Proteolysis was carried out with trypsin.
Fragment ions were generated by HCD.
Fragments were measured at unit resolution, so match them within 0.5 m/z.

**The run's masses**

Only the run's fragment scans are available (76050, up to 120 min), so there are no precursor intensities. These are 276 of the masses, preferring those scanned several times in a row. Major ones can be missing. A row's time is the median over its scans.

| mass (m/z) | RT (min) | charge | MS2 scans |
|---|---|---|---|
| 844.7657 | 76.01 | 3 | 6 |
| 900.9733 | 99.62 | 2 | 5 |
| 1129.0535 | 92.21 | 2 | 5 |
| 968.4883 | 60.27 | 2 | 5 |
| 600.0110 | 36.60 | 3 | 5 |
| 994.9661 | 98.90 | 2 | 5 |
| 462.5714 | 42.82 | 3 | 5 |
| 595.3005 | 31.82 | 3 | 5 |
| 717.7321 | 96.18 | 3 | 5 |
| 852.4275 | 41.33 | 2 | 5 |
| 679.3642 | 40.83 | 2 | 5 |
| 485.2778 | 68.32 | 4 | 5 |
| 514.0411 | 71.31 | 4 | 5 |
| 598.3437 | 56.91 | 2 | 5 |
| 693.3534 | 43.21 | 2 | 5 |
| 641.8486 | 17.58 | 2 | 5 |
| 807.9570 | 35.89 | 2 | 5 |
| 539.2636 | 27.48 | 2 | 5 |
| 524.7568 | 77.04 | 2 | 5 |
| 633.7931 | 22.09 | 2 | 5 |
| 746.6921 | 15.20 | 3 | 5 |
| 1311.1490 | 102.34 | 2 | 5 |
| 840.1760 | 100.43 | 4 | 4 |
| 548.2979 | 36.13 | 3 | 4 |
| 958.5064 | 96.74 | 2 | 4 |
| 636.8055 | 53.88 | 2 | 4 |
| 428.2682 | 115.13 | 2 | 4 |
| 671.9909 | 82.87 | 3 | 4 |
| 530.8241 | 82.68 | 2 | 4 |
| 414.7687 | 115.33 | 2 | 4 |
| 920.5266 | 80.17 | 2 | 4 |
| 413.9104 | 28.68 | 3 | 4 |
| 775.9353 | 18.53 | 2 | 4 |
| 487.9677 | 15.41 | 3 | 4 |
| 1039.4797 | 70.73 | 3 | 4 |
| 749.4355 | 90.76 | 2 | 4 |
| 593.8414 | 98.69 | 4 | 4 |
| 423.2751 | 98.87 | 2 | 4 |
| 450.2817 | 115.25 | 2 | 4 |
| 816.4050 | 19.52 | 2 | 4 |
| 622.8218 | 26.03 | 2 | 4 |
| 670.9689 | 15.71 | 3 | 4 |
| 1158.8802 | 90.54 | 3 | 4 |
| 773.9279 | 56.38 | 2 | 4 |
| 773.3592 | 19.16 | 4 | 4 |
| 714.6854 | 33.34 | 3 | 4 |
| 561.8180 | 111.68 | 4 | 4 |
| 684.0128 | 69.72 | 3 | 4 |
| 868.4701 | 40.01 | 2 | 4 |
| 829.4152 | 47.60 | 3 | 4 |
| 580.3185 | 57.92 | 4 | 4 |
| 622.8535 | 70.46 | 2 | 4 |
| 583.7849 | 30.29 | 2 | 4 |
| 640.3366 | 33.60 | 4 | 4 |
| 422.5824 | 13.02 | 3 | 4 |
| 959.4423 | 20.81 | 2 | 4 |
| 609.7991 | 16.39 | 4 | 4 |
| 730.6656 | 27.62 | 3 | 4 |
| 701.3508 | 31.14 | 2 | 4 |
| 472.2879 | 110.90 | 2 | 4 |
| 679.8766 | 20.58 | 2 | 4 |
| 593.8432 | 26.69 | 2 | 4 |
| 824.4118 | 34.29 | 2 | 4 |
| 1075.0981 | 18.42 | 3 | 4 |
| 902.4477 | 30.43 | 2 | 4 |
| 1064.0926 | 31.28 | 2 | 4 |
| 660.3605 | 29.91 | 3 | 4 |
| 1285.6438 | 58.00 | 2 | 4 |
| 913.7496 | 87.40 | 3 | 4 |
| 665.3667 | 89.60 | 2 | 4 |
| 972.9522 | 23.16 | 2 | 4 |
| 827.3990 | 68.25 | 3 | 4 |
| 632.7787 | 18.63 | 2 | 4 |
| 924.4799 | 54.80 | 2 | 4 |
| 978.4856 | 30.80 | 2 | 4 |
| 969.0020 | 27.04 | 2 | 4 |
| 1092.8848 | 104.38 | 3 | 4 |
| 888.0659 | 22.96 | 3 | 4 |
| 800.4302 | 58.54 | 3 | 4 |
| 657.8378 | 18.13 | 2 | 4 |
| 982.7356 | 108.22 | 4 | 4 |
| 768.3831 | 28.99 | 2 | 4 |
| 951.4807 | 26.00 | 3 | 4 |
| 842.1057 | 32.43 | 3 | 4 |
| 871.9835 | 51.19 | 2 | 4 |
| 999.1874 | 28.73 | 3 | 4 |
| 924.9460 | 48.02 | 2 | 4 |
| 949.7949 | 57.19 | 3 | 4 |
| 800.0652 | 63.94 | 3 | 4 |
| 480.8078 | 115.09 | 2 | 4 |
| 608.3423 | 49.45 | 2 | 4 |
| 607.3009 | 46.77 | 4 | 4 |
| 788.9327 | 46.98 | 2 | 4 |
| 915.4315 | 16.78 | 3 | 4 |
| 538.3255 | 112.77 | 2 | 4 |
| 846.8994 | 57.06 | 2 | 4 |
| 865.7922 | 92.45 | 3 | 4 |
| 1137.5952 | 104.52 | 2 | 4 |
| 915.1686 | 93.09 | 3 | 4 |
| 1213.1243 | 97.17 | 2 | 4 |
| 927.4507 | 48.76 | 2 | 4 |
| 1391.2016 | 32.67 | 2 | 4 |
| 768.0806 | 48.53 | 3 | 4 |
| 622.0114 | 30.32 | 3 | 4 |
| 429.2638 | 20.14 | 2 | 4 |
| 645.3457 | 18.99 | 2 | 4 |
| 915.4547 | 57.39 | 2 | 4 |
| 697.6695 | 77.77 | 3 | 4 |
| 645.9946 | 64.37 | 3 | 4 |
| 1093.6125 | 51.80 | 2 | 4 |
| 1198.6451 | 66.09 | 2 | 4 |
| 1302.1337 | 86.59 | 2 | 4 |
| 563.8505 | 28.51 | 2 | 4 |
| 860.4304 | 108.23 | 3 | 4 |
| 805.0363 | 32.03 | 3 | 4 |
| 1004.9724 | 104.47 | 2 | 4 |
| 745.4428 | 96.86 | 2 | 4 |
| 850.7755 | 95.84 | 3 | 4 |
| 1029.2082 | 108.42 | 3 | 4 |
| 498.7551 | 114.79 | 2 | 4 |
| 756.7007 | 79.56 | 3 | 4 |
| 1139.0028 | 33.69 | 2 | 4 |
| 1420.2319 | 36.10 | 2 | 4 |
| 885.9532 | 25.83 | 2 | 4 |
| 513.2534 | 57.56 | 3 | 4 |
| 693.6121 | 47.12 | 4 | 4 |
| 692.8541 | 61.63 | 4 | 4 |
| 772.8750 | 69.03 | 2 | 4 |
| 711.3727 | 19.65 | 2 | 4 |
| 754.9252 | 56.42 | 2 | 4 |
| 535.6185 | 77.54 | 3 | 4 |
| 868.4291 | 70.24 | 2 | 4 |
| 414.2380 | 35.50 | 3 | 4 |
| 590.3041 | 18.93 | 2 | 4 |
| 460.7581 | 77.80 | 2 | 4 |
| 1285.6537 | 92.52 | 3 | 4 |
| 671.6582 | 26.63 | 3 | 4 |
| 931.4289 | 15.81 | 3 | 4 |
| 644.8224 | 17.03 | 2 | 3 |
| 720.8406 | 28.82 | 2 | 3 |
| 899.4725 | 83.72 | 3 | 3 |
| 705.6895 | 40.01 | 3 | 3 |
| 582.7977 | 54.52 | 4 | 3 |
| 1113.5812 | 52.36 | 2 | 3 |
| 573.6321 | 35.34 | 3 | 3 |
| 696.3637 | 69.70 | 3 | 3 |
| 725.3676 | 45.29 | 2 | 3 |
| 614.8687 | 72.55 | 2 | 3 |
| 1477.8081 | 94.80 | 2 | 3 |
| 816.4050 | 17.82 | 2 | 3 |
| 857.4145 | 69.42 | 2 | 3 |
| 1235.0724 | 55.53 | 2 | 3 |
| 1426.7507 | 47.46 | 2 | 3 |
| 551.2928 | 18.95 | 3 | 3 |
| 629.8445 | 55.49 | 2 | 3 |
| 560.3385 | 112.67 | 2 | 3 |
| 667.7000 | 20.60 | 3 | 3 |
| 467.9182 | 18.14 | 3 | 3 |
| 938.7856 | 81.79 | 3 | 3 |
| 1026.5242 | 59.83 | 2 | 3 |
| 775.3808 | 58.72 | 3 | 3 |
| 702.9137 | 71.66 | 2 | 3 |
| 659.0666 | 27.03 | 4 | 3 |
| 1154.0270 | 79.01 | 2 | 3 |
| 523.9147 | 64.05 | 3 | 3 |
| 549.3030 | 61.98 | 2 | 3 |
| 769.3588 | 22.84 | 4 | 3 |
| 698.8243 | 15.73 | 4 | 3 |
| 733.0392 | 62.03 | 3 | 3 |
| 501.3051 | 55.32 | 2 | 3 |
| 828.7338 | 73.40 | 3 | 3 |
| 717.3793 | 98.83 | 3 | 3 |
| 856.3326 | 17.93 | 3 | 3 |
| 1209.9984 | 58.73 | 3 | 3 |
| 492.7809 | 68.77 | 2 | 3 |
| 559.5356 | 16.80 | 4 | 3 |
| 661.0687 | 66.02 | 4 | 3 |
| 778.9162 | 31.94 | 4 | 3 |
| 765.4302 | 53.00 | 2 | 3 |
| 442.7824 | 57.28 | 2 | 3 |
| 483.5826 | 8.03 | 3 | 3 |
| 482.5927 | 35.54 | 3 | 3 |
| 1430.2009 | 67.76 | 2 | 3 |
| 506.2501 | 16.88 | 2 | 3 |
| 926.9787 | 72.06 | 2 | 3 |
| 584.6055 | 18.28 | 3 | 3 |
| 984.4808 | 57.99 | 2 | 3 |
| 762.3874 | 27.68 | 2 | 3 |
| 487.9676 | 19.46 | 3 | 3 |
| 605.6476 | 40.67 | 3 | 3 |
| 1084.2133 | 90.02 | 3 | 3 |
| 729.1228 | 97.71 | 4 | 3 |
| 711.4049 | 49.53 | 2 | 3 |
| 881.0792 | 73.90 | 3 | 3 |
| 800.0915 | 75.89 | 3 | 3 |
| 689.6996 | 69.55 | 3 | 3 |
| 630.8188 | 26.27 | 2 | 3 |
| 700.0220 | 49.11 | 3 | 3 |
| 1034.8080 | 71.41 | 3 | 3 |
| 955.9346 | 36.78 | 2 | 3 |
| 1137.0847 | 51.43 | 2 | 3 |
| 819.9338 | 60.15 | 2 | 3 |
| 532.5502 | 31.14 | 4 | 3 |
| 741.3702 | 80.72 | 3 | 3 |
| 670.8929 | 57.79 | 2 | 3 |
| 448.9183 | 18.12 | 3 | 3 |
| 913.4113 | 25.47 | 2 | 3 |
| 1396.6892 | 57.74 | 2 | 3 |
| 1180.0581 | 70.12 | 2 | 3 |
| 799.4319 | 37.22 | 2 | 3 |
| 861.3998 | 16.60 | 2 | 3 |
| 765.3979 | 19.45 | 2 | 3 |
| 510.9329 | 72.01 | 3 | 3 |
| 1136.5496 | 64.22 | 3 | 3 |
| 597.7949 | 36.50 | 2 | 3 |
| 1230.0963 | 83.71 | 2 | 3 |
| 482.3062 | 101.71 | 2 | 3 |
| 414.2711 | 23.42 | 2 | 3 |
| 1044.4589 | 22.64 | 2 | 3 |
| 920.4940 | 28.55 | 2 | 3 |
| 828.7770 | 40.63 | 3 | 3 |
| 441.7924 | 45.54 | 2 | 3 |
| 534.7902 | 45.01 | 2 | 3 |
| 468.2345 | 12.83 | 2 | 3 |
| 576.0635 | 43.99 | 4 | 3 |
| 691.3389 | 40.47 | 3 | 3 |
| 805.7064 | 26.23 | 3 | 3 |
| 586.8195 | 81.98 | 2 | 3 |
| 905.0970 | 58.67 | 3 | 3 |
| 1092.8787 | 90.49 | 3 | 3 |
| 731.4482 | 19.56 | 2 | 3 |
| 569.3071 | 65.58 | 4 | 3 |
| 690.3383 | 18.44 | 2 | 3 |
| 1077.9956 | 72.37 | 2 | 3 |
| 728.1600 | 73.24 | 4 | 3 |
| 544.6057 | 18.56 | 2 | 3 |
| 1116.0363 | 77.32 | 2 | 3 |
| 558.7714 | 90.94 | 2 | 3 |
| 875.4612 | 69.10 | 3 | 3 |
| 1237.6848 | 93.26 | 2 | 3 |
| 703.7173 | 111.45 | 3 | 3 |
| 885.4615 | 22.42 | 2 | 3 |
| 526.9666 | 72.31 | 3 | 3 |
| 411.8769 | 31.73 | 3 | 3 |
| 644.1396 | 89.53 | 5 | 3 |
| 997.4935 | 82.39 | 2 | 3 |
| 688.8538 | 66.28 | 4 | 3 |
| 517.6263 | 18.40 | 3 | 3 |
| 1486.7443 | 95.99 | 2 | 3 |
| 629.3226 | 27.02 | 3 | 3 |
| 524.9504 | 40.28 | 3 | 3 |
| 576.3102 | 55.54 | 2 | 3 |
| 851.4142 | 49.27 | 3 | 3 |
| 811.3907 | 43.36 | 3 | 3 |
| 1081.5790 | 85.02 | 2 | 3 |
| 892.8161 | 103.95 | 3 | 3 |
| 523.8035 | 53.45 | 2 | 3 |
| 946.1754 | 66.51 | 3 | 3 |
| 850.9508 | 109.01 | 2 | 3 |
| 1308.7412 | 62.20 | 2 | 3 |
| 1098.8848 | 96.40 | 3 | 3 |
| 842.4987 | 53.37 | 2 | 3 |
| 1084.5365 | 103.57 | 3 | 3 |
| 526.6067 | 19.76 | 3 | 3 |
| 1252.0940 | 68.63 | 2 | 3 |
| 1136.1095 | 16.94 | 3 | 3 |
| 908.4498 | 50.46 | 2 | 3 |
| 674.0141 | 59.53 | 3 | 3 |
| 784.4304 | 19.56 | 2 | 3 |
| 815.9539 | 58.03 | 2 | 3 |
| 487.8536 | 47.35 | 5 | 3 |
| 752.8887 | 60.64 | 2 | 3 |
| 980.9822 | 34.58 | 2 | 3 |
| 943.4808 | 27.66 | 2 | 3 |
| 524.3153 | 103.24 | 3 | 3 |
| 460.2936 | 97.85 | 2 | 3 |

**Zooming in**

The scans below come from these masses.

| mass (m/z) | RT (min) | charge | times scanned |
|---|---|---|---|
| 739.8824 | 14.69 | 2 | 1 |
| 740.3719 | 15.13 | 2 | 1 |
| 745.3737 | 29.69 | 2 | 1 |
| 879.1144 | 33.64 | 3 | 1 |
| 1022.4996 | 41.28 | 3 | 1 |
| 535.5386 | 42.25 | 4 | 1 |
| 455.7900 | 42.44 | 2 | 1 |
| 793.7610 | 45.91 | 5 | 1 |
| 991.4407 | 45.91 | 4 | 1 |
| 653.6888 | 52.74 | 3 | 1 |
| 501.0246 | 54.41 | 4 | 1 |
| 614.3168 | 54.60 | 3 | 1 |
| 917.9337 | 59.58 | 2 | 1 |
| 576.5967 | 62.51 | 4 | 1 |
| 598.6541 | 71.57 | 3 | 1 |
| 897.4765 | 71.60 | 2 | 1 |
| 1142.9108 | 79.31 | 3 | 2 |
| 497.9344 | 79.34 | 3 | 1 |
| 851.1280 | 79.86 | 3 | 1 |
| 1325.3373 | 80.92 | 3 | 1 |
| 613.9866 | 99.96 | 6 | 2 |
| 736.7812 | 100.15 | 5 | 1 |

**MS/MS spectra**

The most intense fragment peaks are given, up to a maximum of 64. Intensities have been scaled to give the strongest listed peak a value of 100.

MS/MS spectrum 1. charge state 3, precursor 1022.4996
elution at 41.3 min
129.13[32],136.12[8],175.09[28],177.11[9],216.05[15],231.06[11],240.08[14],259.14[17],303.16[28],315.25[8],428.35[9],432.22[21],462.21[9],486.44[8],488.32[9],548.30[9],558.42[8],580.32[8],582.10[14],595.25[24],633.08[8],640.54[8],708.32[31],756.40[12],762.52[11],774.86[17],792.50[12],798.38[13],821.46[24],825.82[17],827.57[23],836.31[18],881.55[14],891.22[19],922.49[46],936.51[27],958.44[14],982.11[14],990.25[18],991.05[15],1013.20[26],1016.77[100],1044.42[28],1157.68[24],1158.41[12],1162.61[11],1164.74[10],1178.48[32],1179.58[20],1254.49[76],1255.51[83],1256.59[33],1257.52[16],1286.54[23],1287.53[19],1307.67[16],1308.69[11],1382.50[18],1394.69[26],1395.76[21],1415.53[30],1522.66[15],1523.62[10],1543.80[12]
Fragment matches: 1016.77 precursor-H2O(3+), 922.49 y7, 1178.48 y9, 708.32 y5, 1415.53 b12, 1044.42 b9, 303.16 y2, 175.09 y1, 1394.69 y11, 595.25 y4, 821.46 y6, 1157.68 b10, 827.57 b14-H2O(2+), 1286.54 b11, 432.22 y3, 1395.76 y11 iso1, 1287.53 b11 iso1, 836.31 b14(2+) or y20(3+), 1382.50 b23(2+), 825.82 y13(2+), 259.14 b2, 1307.67 y10, 1522.66 y12, 881.55 y14-H2O(2+), 1543.80 b13, 231.06 a2, 1308.69 y10 iso1, 1523.62 y12 iso1, 136.12 immonium Y
Proposed peptides: {"EEVAMQRAELEEKQSEQQTLLYEQR": "99%"}

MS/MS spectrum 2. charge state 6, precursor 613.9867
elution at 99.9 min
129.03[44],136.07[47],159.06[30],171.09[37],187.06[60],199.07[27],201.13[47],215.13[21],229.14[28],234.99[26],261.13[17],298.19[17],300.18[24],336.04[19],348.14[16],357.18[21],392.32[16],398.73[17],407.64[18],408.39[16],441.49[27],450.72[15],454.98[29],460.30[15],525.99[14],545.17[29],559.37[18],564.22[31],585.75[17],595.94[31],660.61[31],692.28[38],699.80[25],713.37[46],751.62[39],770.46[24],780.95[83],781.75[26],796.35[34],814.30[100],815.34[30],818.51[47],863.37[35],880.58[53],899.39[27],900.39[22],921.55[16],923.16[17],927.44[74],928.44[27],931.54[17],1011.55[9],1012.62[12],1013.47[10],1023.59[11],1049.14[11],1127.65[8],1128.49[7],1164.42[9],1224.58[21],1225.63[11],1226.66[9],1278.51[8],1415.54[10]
Fragment matches: 814.30 b8, 780.95 y21(3+), 927.44 b9, 187.06 b2, 880.58 y24(3+), 818.51 y22(3+), 713.37 b7, 751.62 y20(3+), 692.28 y5, 796.35 b8-H2O, 564.22 y10(2+), 159.06 a2, 815.34 b8 iso1, 545.17 y4, 899.39 a9, 900.39 y7, 1224.58 y11, 357.18 b7(2+), 407.64 b8(2+), 450.72 y7(2+), 1225.63 y11 iso1, 1013.47 y8
Proposed peptides: {"VSRPSADTIIGELSGMAK[+42.0106]DFLSHPGGIAHFEQLR": "80%"}

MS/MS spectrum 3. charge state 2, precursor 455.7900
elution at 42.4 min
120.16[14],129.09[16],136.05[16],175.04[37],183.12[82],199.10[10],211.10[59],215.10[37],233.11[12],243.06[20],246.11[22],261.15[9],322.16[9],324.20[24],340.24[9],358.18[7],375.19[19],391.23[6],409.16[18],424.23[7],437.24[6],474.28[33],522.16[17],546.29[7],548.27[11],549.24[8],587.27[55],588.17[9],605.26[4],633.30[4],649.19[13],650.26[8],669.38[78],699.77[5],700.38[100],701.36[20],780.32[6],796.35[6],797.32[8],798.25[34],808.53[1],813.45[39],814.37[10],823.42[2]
Fragment matches: 700.38 y6, 183.12 a2, 211.10 b2, 587.27 y5, 813.45 y7, 175.04 y1, 474.28 y4, 324.20 b3, 701.36 y6 iso1, 375.19 y3, 814.37 y7 iso1, 588.17 y5 iso1, 358.18 y3-NH3, 437.24 b4, 796.35 y7-NH3
Proposed peptides: {"PLLLVAER": "99%"}

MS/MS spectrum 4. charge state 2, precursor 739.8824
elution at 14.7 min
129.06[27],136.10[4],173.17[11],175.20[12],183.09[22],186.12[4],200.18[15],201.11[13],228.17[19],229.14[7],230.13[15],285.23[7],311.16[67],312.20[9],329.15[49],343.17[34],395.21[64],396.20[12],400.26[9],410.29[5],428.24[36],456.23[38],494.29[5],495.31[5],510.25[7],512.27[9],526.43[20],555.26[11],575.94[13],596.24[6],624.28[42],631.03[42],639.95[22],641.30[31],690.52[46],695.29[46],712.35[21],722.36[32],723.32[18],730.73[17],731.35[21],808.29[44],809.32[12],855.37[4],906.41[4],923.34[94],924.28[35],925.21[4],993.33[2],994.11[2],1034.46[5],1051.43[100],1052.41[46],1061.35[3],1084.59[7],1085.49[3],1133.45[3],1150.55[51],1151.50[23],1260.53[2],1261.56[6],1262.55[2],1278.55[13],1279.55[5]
Fragment matches: 1051.43 y9, 923.34 y8, 311.16 b3-H2O, 395.21 y3, 1150.55 y10, 329.15 b3, 690.52 y12(2+), 1052.41 y9 iso1, 695.29 y6, 808.29 y7, 624.28 y5, 428.24 b4, 924.28 y8 iso1, 1151.50 y10 iso1, 183.09 b2-H2O, 639.95 y11(2+), 526.43 y9(2+), 730.73 precursor-H2O(2+), 1278.55 y11, 575.94 y10(2+), 201.11 b2, 175.20 y1, 396.20 y3 iso1, 809.32 y7 iso1, 173.17 a2, 400.26 a4, 1084.59 b10, 510.25 y4, 1261.56 y11-NH3, 1279.55 y11 iso1, 410.29 b4-H2O, 1034.46 y9-NH3, 906.41 y8-NH3, 855.37 b8, 136.10 immonium Y, 1085.49 b10 iso1, 1133.45 y10-NH3, 1260.53 y11-H2O, 1262.55 y11-NH3 iso1
Proposed peptides: {"VTQVKDLANDGYR": "99%"}

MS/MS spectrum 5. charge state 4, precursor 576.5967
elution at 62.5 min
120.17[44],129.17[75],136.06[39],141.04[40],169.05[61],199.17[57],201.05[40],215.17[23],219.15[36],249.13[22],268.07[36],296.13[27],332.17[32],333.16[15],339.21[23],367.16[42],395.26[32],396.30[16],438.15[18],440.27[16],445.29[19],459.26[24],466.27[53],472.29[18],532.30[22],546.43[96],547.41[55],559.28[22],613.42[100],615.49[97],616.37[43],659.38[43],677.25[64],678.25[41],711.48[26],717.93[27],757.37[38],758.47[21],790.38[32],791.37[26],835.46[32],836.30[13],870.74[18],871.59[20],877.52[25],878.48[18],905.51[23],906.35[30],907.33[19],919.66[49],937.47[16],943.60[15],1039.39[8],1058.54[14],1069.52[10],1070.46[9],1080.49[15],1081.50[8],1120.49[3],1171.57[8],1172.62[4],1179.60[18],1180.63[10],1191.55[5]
Fragment matches: 613.42 y18(3+), 546.43 y5, 169.05 b2, 466.27 b5, 919.66 y18(2+), 659.38 y6, 367.16 b4, 141.04 a2, 757.37 y14(2+), 268.07 b3, 790.38 b9, 332.17 y3, 835.46 y16(2+), 339.21 a4, 905.51 b10, 758.47 y7, 445.29 y4, 472.29 y9(2+), 943.60 y9, 1058.54 y10, 1171.57 y11, 1172.62 y11 iso1
Proposed peptides: {"APVVVPAGVDVKIN[+0.9840]GQVITIKGK": "98%"}

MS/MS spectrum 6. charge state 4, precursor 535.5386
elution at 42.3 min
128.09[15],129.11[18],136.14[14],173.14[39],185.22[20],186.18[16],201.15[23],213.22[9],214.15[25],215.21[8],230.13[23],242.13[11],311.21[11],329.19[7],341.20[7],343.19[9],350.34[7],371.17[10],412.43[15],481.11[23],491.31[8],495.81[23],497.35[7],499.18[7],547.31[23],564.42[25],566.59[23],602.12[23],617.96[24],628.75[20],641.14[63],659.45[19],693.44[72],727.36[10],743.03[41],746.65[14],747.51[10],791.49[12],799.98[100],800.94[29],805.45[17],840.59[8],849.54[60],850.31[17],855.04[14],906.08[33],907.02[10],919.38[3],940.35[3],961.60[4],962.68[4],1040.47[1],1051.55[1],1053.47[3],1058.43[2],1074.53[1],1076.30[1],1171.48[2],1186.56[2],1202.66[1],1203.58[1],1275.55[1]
Fragment matches: 799.98 y13(2+), 693.44 y11(2+), 641.14 y16-H2O(3+), 849.54 y14(2+), 743.03 y12(2+), 173.14 a2, 906.08 y15(2+), 564.42 y9(2+), 201.15 b2, 495.81 y12(3+) or y8(2+), 628.75 y10(2+), 311.21 b3-H2O, 840.59 y14-H2O(2+), 329.19 b3
Proposed peptides: {"VTQLVNVEEHVEGFRQVR": "99%"}

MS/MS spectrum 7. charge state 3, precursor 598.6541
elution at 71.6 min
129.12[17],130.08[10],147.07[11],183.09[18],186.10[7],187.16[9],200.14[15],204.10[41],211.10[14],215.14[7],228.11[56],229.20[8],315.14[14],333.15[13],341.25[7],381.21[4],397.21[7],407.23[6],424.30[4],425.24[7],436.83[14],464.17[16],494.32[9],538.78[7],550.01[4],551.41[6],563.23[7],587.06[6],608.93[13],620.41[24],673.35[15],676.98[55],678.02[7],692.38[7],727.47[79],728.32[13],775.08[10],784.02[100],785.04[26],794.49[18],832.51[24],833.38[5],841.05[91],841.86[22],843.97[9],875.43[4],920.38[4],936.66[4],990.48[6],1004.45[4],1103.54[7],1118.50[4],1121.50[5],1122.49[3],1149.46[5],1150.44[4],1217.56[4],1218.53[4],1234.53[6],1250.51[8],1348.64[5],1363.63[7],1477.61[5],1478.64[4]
Fragment matches: 784.02 y13(2+), 841.05 y14(2+), 727.47 y12(2+), 228.11 b2, 676.98 y11(2+), 204.10 y2, 620.41 y10(2+), 129.12 y1-H2O, 464.17 y4, 200.14 a2, 315.14 y3-H2O, 211.10 b2-NH3, 333.15 y3, 147.07 y1, 775.08 y13-H2O(2+), 187.16 y2-NH3, 494.32 b8(2+), 563.23 y5, 692.38 y6, 538.78 y9(2+), 341.25 b3, 186.10 y2-H2O, 425.24 b4-NH3, 424.30 b4-H2O, 920.38 y8
Proposed peptides: {"INLTLYRLDEVMEGK": "99%"}

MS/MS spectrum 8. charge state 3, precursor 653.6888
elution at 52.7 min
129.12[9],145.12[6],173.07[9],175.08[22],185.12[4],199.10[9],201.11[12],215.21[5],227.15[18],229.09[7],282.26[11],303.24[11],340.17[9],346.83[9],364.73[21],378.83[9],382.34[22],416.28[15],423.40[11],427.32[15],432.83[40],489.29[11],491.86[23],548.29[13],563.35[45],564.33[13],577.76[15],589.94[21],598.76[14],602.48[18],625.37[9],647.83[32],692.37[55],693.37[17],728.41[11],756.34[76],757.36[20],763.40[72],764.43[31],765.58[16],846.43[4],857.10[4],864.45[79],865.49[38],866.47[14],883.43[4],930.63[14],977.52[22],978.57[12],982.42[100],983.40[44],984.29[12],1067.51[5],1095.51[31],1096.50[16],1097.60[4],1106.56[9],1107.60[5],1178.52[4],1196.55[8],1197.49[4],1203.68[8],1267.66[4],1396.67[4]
Fragment matches: 982.42 b8, 864.45 y7, 756.34 b6, 763.40 y6, 692.37 y5, 563.35 y4, 983.40 b8 iso1, 432.83 y7(2+), 865.49 y7 iso1, 647.83 precursor-H2O(3+), 1095.51 b9, 764.43 y6 iso1, 491.86 b8(2+), 382.34 y6(2+), 175.08 y1, 977.52 y8, 589.94 b10-H2O(2+) or b15-H2O(3+), 757.36 b6 iso1, 602.48 y10(2+), 693.37 y5 iso1, 1096.50 b9 iso1, 416.28 y3, 577.76 y14(3+), 427.32 b7(2+), 598.76 b10(2+), 930.63 y15(2+), 564.33 y4 iso1, 548.29 b9(2+), 978.57 y8 iso1, 201.11 a2, 489.29 y8(2+), 282.26 y4(2+), 303.24 y2, 378.83 b6(2+), 625.37 b11-H2O(2+) or b5-H2O, 340.17 b3-H2O, 1106.56 y9, 346.83 y5(2+), 1203.68 y10, 1196.55 b10, 229.09 b2, 1107.60 y9 iso1, 1067.51 a9, 857.10 y14-H2O(2+), 846.43 y7-H2O, 1178.52 b10-H2O, 1267.66 b11, 1197.49 b10 iso1, 1396.67 b12
Proposed peptides: {"VEERELPELTAEFIKR": "99%"}

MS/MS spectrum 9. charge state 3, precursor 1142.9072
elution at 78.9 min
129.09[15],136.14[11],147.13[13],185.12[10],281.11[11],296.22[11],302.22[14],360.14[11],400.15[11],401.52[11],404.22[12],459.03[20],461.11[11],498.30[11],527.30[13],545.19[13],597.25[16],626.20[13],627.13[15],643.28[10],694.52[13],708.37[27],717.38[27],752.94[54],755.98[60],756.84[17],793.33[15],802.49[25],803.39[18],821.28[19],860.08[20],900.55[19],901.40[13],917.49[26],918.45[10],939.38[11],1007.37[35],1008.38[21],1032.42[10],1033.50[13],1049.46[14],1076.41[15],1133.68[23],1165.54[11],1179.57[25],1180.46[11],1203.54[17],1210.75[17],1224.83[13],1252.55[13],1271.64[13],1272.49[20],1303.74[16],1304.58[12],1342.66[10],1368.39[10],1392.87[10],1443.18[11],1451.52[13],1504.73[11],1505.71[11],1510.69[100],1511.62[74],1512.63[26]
Fragment matches: 1510.69 y13, 1511.62 y13 iso1, 755.98 y13(2+), 752.94 b14(2+), 1007.37 b9 or b19(2+), 708.37 b6 or y19(3+), 717.38 b13(2+), 917.49 y8, 802.49 y7 or b15(2+), 1179.57 y10, 821.28 b7, 1203.54 b11, 1210.75 y22(2+), 1303.74 y24(2+), 793.33 b15-H2O(2+) or a7, 129.09 y1-H2O, 302.22 y5(2+) or y3-NH3, 545.19 b5, 527.30 b5-H2O, 147.13 y1, 1504.73 b14, 1505.71 b14 iso1, 1180.46 y10 iso1, 136.14 immonium Y, 1032.42 y9, 1342.66 y11, 918.45 y8 iso1
Proposed peptides: {"KTAEDYLGEPVTEAVITVPAYFN[+0.9840]DAQRQATK": "70%", "KTAEDYLGEPVTEAVITVPAYFNDAQRQ[+0.9840]ATK": "10%", "KTAEDYLGEPVTEAVITVPAYFNDAQ[+0.9840]RQATK": "10%"}
The doubt is over which residue is modified.

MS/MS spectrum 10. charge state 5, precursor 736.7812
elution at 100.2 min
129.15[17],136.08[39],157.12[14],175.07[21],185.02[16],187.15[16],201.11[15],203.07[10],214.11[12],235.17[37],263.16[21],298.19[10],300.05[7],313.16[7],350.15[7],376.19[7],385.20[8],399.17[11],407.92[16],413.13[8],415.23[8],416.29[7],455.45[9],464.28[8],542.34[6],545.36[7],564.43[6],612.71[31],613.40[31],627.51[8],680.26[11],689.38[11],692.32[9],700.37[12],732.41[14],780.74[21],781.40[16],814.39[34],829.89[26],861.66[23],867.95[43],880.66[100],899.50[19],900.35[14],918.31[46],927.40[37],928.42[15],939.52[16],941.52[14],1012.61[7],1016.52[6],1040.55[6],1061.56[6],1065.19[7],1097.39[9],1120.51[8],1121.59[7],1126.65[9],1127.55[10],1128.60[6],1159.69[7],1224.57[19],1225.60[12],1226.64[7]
Fragment matches: 880.66 y24(3+), 927.40 b9, 814.39 b8, 612.71 y11(2+), 175.07 y1, 1224.57 y11, 899.50 a9, 187.15 b2, 781.40 y14(2+) or y21(3+), 407.92 b8(2+), 928.42 b9 iso1, 157.12 y1-H2O, 1225.60 y11 iso1, 689.38 y18(3+), 399.17 y3-NH3, 1127.55 y10 or y20(2+), 692.32 y5, 1097.39 b11, 464.28 b9(2+), 415.23 y6(2+), 1012.61 a10, 545.36 y4, 564.43 y10(2+), 1040.55 b10
Proposed peptides: {"VSRPSADTIIGELSGMAK[+43.0058]DFLSHPGGIAHFEQLR": "80%"}

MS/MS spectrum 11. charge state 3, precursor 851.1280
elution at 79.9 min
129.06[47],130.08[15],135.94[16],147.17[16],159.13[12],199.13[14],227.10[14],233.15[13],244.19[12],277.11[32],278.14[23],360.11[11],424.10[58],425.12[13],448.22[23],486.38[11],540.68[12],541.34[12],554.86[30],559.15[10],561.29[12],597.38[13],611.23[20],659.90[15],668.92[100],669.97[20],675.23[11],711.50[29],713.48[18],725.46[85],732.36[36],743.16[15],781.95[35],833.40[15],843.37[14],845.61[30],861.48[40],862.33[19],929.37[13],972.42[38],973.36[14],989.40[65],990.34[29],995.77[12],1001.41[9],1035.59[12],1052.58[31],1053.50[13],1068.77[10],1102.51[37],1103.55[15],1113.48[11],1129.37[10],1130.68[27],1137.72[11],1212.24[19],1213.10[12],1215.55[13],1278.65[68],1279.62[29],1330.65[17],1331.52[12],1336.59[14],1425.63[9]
Fragment matches: 668.92 b11(2+), 725.46 b12(2+), 989.40 y9, 129.06 y1-H2O, 861.48 y8, 972.42 y9-NH3, 1102.51 y10, 732.36 y7, 781.95 b13(2+), 1052.58 b18(2+), 554.86 b9(2+), 990.34 y9 iso1, 1130.68 y20(2+), 448.22 y4, 278.14 y2, 611.23 b10(2+), 1212.24 y21(2+), 862.33 y8 iso1, 713.48 y13-H2O(2+), 1330.65 y12, 147.17 y1, 135.94 immonium Y, 659.90 b11-H2O(2+), 833.40 b7, 1103.55 y10 iso1, 973.36 y9-NH3 iso1, 843.37 y8-H2O, 1336.59 b11, 1215.55 y11, 1331.52 y12 iso1, 561.29 y5, 1137.72 b20(2+), 675.23 y6
Proposed peptides: {"KYTNRGLQFLDLIQEGNIGLMK": "99%"}

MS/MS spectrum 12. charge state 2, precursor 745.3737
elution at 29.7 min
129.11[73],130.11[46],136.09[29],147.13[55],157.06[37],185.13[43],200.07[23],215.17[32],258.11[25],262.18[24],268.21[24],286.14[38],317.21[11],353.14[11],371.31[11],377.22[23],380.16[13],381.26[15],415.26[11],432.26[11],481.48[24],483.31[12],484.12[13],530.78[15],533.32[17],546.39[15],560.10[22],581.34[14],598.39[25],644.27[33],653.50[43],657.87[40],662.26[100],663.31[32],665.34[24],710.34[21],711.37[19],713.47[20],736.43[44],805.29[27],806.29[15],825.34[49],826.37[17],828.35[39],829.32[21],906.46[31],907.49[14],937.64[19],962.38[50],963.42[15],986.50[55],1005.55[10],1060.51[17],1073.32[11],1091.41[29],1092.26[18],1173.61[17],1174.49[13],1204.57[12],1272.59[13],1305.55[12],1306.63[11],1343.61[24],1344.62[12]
Fragment matches: 662.26 y6, 129.11 y1-H2O, 147.13 y1, 962.38 y8, 825.34 y7, 736.43 precursor-H2O(2+), 653.50 y11(2+), 185.13 b2, 828.35 b7, 286.14 b3, 157.06 a2, 663.31 y6 iso1, 1091.41 y9, 136.09 immonium Y, 258.11 a3 or y2-H2O, 268.21 b3-H2O, 665.34 b6, 1343.61 b12, 377.22 y3, 829.32 b7 iso1, 1092.26 y9 iso1, 826.37 y7 iso1, 963.42 y8 iso1, 546.39 y9(2+), 381.26 b4-H2O, 1344.62 b12 iso1, 1204.57 y10, 1305.55 y11, 371.31 a4, 1306.63 y11 iso1
Proposed peptides: {"ALTLEHYPGMTEK": "99%"}

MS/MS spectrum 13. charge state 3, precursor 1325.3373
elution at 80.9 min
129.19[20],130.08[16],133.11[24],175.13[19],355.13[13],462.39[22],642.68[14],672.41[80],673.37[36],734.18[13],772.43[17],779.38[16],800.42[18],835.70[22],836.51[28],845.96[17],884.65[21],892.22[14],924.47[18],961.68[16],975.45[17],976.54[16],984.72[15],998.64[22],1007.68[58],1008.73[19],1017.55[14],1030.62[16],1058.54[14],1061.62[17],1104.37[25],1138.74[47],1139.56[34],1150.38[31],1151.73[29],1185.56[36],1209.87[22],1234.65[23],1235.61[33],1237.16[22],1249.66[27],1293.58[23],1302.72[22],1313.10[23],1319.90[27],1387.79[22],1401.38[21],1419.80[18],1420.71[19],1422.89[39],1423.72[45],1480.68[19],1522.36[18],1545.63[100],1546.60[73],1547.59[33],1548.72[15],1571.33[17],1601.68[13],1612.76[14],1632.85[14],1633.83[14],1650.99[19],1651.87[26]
Fragment matches: 672.41 y6, 1185.56 b22(2+), 673.37 y6 iso1, 1150.38 b21(2+), 1151.73 y21(2+), 1249.66 b23(2+), 462.39 y4, 1302.72 b12-H2O, 1387.79 b25(2+), 884.65 y8, 129.19 y1-H2O, 1480.68 b27(2+), 1650.99 y29(2+) or b30(2+), 1420.71 b13 iso1, 1419.80 b13, 975.45 b18-H2O(2+), 984.72 b18(2+), 1601.68 b29(2+)
Proposed peptides: {"ATTEPDGSRYIEVHNPLSTTEAQFEGQEIVPITLTK picked at isotope +2": "85%"}

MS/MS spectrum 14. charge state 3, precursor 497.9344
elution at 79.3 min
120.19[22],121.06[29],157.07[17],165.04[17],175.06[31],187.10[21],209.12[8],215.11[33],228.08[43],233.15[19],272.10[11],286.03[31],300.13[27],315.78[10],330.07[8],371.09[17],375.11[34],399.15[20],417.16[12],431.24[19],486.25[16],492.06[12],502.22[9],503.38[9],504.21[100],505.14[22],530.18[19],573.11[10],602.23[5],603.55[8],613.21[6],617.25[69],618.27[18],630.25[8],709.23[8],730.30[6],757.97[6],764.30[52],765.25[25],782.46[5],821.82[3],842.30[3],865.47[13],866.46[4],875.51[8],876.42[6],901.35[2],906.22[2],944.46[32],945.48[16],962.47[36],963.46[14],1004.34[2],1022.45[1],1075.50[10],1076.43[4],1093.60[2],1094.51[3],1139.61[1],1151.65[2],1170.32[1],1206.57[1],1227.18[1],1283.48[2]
Fragment matches: 504.21 y4, 617.25 y5, 764.30 y6, 962.47 y8, 375.11 y3, 215.11 b2, 286.03 b3, 175.06 y1, 765.25 y6 iso1, 505.14 y4 iso1, 187.10 a2, 399.15 b4, 530.18 b5, 618.27 y5 iso1, 157.07 y1-H2O, 963.46 y8 iso1, 865.47 y7, 492.06 precursor-H2O(3+), 1075.50 y9-H2O, 502.22 a5, 630.25 y11-H2O(2+), 875.51 b8, 866.46 y7 iso1, 1093.60 y9, 1206.57 y10
Proposed peptides: {"VDAIMPTFIETVR": "99%"}

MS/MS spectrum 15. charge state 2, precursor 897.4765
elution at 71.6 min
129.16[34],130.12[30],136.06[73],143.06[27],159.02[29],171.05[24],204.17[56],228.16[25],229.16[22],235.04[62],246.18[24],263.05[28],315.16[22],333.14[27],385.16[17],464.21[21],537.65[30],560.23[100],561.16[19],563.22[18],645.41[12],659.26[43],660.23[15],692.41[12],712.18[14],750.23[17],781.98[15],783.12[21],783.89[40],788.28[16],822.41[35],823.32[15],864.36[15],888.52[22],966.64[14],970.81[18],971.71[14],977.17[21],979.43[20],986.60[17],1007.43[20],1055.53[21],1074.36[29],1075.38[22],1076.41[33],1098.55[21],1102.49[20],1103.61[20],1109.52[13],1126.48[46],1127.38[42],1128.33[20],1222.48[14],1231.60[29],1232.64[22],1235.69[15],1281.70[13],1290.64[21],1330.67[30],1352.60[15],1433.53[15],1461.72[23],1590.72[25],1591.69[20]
Same neutral mass as scan 7, at another charge and at about the same time. The peaks in common include scan 7's b2, y2, y3, y4, y5, y6 and y13(2+).
Fragment matches: 136.06 immonium Y, 204.17 y2, 783.89 y13(2+), 129.16 y1-H2O, 1076.41 y9, 1330.67 b11, 1231.60 b10, 333.14 y3, 228.16 b2, 1590.72 b13, 1461.72 b12, 315.16 y3-H2O, 888.52 precursor-H2O(2+), 1232.64 b10 iso1, 464.21 y4, 1591.69 b13 iso1, 1102.49 b9, 563.22 y5, 1352.60 y11, 1222.48 y10-NH3, 692.41 y6
Proposed peptides: {"INLTLYRLDEVMEGK": "99%"}

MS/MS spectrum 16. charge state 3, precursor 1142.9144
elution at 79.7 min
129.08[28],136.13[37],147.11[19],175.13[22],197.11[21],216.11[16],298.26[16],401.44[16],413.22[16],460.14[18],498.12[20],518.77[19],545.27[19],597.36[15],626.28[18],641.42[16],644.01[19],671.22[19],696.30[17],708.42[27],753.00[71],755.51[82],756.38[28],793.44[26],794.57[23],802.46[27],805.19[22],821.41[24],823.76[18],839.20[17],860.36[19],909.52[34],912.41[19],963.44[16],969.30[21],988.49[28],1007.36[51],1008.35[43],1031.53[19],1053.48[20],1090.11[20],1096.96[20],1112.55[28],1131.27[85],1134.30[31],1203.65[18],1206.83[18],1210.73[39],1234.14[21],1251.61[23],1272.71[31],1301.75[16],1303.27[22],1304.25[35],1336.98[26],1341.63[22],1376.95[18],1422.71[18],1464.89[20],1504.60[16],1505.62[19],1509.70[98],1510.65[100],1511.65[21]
Fragment matches: 1510.65 y13 iso1, 1509.70 y13, 755.51 y13(2+), 753.00 b14(2+), 1007.36 b9 or b19(2+), 136.13 immonium Y, 909.52 b17(2+), 129.08 y1-H2O, 1112.55 y20(2+), 802.46 y7, 793.44 a7 or b15-H2O(2+), 821.41 b7, 1341.63 y11, 1303.27 y24(2+), 805.19 y14(2+), 1031.53 y9, 147.11 y1, 860.36 b8-H2O, 545.27 b5, 912.41 y16(2+), 1203.65 b11, 216.11 b4(2+), 413.22 b4-NH3, 1504.60 b14, 641.42 y17(3+)
Proposed peptides: {"KTAEDYLGEPVTEAVITVPAYFNDAQRQATK picked at isotope +1": "99%"}

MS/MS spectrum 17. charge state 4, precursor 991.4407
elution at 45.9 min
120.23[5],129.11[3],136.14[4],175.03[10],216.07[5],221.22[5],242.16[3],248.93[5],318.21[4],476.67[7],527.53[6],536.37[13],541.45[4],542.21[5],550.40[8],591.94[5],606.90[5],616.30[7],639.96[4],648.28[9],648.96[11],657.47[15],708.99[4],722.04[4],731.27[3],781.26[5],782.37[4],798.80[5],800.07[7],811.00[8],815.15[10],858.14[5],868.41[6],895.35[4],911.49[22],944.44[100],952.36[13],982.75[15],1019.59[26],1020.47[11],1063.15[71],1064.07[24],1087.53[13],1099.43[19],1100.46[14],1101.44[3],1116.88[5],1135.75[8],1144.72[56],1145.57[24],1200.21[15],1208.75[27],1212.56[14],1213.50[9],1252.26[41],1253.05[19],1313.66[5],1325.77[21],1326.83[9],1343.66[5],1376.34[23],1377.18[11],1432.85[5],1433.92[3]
Fragment matches: 1063.15 y18(2+), 1144.72 y19(2+), 1252.26 y21(2+), 1208.75 y20(2+), 1019.59 y17(2+), 1376.34 y23(2+), 911.49 y15(2+), 1325.77 y22(2+), 1099.43 b10, 657.47 b12(2+), 1100.46 b10 iso1, 1212.56 b11, 952.36 b9, 175.03 y1, 1213.50 b11 iso1, 550.40 b10(2+), 476.67 b9(2+), 616.30 y9(2+), 606.90 b11(2+), 1432.85 y24(2+), 781.26 b7, 120.23 immonium F, 1313.66 b12, 895.35 b8, 136.14 immonium Y, 242.16 b2
Proposed peptides: {"IQGHSEENGFITFSQYSSESDTTADYTTEKYRDR": "90%"}

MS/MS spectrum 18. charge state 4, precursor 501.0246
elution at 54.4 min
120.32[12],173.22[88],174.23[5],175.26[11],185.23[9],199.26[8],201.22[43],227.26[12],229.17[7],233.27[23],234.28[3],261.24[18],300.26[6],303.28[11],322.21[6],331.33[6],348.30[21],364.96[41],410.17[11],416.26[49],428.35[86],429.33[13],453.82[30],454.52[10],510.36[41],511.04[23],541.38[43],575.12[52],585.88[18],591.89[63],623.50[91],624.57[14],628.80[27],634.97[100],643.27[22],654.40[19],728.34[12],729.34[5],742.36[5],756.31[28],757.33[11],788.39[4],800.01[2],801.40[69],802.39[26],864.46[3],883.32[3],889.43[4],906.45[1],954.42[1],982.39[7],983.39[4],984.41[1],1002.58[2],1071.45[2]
Fragment matches: none made
Proposed peptides: unassigned

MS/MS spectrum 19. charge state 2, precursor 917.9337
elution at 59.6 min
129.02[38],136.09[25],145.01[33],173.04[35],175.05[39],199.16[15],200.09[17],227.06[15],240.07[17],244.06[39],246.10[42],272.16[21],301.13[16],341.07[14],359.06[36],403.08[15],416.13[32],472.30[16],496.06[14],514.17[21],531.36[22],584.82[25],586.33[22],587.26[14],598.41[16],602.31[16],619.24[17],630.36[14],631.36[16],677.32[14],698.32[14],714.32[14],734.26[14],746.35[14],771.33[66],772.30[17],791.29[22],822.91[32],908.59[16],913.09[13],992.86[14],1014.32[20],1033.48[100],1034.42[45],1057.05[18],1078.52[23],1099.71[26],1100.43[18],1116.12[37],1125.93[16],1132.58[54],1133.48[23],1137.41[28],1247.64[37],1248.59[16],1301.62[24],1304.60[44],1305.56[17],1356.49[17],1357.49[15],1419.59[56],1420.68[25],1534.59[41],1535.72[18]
Fragment matches: 1033.48 y9, 771.33 y7, 1419.59 y13, 1132.58 y10, 1034.42 y9 iso1, 1304.60 y12, 246.10 y2, 1534.59 y14, 175.05 y1, 1247.64 y11, 359.06 y3, 173.04 b2, 145.01 a2, 416.13 b4, 1420.68 y13 iso1, 1133.48 y10 iso1, 586.33 y5, 514.17 b5-NH3, 1535.72 y14 iso1, 772.30 y7 iso1, 1305.56 y12 iso1, 1248.59 y11 iso1, 472.30 y4, 301.13 b3, 714.32 y6
Proposed peptides: {"TAQDN[+0.9840]GDVDFGQNLIAR": "90%"}

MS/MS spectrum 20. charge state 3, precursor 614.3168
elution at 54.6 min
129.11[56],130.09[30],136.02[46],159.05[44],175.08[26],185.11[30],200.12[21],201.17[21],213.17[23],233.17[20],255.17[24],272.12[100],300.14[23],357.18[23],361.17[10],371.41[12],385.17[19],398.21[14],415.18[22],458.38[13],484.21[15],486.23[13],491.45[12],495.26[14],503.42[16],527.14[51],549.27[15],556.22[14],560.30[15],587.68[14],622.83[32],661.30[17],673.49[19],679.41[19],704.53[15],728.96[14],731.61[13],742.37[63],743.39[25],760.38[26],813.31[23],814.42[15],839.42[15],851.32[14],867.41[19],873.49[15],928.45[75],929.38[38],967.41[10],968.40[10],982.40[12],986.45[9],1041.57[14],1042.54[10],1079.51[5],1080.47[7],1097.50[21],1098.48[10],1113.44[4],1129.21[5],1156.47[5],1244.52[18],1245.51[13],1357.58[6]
Fragment matches: 272.12 b3, 129.11 a2 or y1-H2O, 136.02 immonium Y, 622.83 y11(2+), 357.18 a4, 1097.50 y10, 867.41 y8, 679.41 y12(2+), 385.17 b4, 1244.52 y11, 549.27 y10(2+), 484.21 b5, 728.96 y13(2+), 1245.51 y11 iso1, 491.45 y4, 982.40 y9, 1098.48 y10 iso1, 1080.47 y10-NH3, 1357.58 y12, 1079.51 y10-H2O
Proposed peptides: {"VGDIVIFN[+0.9840]DGYGVKSEK": "98%"}

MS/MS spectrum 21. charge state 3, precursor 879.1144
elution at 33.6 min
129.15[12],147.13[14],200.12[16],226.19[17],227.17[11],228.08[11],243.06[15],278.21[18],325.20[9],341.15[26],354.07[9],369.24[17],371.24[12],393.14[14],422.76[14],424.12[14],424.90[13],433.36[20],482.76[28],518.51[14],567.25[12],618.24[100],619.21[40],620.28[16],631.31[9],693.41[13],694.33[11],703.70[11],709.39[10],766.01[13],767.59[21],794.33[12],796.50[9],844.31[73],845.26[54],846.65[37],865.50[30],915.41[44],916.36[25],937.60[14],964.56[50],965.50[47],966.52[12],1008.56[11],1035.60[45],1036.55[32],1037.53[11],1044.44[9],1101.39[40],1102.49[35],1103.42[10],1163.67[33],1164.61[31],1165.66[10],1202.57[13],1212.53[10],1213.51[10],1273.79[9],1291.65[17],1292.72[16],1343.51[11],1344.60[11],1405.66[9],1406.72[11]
Fragment matches: 618.24 y5, 844.31 y7, 964.56 b9, 1035.60 b10, 915.41 y8, 619.21 y5 iso1, 1101.39 y10, 1102.49 y10 iso1, 1163.67 b11, 1036.55 b10 iso1, 865.50 b8, 482.76 b9(2+), 341.15 a3, 916.36 y8 iso1, 767.59 b14(2+), 433.36 b8(2+), 278.21 y2, 369.24 b3, 1291.65 b12, 1292.72 b12 iso1, 393.14 y3, 518.51 b10(2+), 147.13 y1, 422.76 y7(2+), 1202.57 y22-H2O(2+), 693.41 b6, 794.33 b7, 129.15 y1-H2O, 1343.51 y12, 703.70 b13(2+), 1344.60 y12 iso1, 1212.53 y11-NH3, 1044.44 y9, 1405.66 b13
Proposed peptides: {"VLRPQVTAVAQQNQGEAPEPQDMK picked at isotope +1": "75%"}

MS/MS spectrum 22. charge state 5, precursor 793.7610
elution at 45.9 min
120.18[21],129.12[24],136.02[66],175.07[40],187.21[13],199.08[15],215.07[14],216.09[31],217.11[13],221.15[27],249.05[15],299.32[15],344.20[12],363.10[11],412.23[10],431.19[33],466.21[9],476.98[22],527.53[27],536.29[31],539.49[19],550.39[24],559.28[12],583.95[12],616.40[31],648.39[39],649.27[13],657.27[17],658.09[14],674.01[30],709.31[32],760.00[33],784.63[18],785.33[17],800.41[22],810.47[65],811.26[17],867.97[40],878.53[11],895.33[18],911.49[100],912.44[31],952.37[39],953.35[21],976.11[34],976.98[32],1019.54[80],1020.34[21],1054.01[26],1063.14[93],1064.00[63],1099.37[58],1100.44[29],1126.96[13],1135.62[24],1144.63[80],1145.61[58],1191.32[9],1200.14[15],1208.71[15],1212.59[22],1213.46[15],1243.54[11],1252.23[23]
Fragment matches: 911.49 y15(2+), 1063.14 y18(2+), 1144.63 y19(2+), 1019.54 y17(2+), 136.02 immonium Y, 810.47 y13(2+), 1099.37 b10, 867.97 y14(2+), 175.07 y1, 952.37 b9, 976.11 y16(2+), 760.00 y12(2+), 709.31 y18(3+) or y11(2+), 616.40 y9(2+), 1100.44 b10 iso1, 1054.01 y18-H2O(2+), 1135.62 y19-H2O(2+), 550.39 b10(2+), 1252.23 y21(2+), 1212.59 b11, 476.98 b9(2+), 120.18 immonium F, 953.35 b9 iso1, 895.33 b8, 657.27 b12(2+), 1213.46 b11 iso1, 1208.71 y20(2+), 299.32 b3
Proposed peptides: {"IQGHSEENGFITFSQYSSESDTTADYTTEKYRDR picked at isotope +2": "98%"}

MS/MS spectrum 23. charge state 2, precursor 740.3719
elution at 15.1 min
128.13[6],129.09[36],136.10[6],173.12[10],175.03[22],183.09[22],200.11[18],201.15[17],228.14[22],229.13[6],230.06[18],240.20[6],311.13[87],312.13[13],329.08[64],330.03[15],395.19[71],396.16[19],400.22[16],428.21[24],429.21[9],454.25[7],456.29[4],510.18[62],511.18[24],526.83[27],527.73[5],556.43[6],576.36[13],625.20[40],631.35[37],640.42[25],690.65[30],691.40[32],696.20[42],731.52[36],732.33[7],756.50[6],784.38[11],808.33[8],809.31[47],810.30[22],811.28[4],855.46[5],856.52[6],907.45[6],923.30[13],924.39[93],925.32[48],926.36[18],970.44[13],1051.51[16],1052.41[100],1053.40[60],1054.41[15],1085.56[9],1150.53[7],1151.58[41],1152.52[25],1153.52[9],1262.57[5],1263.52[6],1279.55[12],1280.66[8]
Relative to scan 4, this peptide measures about 0.98 Da heavier. Shared peaks include that scan's b4, b8, y1, y3, y4, y9(2+), y10(2+) and y11(2+).
Fragment matches: 1052.41 y9, 924.39 y8, 311.13 b3-H2O, 395.19 y3, 329.08 b3, 510.18 y4, 1053.40 y9 iso1, 925.32 y8 iso1, 809.31 y7, 696.20 y6, 1151.58 y10, 625.20 y5, 731.52 precursor-H2O(2+), 526.83 y9(2+), 1152.52 y10 iso1, 640.42 y11(2+), 511.18 y4 iso1, 428.21 b4, 183.09 b2-H2O, 810.30 y7 iso1, 175.03 y1, 396.16 y3 iso1, 400.22 a4, 576.36 y10(2+), 970.44 b9, 1279.55 y11, 784.38 b7, 173.12 a2, 429.21 b4 iso1, 1085.56 b10, 1280.66 y11 iso1, 556.43 b5, 136.10 immonium Y, 756.50 a7, 907.45 y8-NH3, 855.46 b8, 1262.57 y11-NH3
Proposed peptides: {"VTQVKDLAN[+0.9840]DGYR": "90%"}

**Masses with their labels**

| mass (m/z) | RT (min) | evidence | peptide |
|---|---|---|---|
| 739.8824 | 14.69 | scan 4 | VTQVKDLANDGYR |
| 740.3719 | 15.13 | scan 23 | VTQVKDLAN[+0.9840]DGYR |
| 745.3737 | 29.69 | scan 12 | ALTLEHYPGMTEK |
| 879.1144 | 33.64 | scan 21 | VLRPQVTAVAQQNQGEAPEPQDMK picked at isotope +1 (uncertain) |
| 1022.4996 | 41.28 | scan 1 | EEVAMQRAELEEKQSEQQTLLYEQR |
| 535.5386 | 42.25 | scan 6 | VTQLVNVEEHVEGFRQVR |
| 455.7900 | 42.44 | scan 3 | PLLLVAER |
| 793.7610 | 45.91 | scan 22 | IQGHSEENGFITFSQYSSESDTTADYTTEKYRDR picked at isotope +2 |
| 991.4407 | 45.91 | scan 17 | IQGHSEENGFITFSQYSSESDTTADYTTEKYRDR |
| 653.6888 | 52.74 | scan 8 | VEERELPELTAEFIKR |
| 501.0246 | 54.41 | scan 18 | unknown |
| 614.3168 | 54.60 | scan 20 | VGDIVIFN[+0.9840]DGYGVKSEK |
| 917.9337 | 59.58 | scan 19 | TAQDN[+0.9840]GDVDFGQNLIAR |
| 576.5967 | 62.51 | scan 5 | APVVVPAGVDVKIN[+0.9840]GQVITIKGK |
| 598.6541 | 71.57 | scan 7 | INLTLYRLDEVMEGK |
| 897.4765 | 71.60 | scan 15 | INLTLYRLDEVMEGK |
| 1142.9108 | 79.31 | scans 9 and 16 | KTAEDYLGEPVTEAVITVPAYFNDAQRQATK picked at isotope +1 |
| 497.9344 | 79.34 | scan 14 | VDAIMPTFIETVR |
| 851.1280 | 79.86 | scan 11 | KYTNRGLQFLDLIQEGNIGLMK |
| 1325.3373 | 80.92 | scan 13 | ATTEPDGSRYIEVHNPLSTTEAQFEGQEIVPITLTK picked at isotope +2 |
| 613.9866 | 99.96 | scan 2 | VSRPSADTIIGELSGMAK[+42.0106]DFLSHPGGIAHFEQLR (uncertain) |
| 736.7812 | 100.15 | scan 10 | VSRPSADTIIGELSGMAK[+43.0058]DFLSHPGGIAHFEQLR (uncertain) |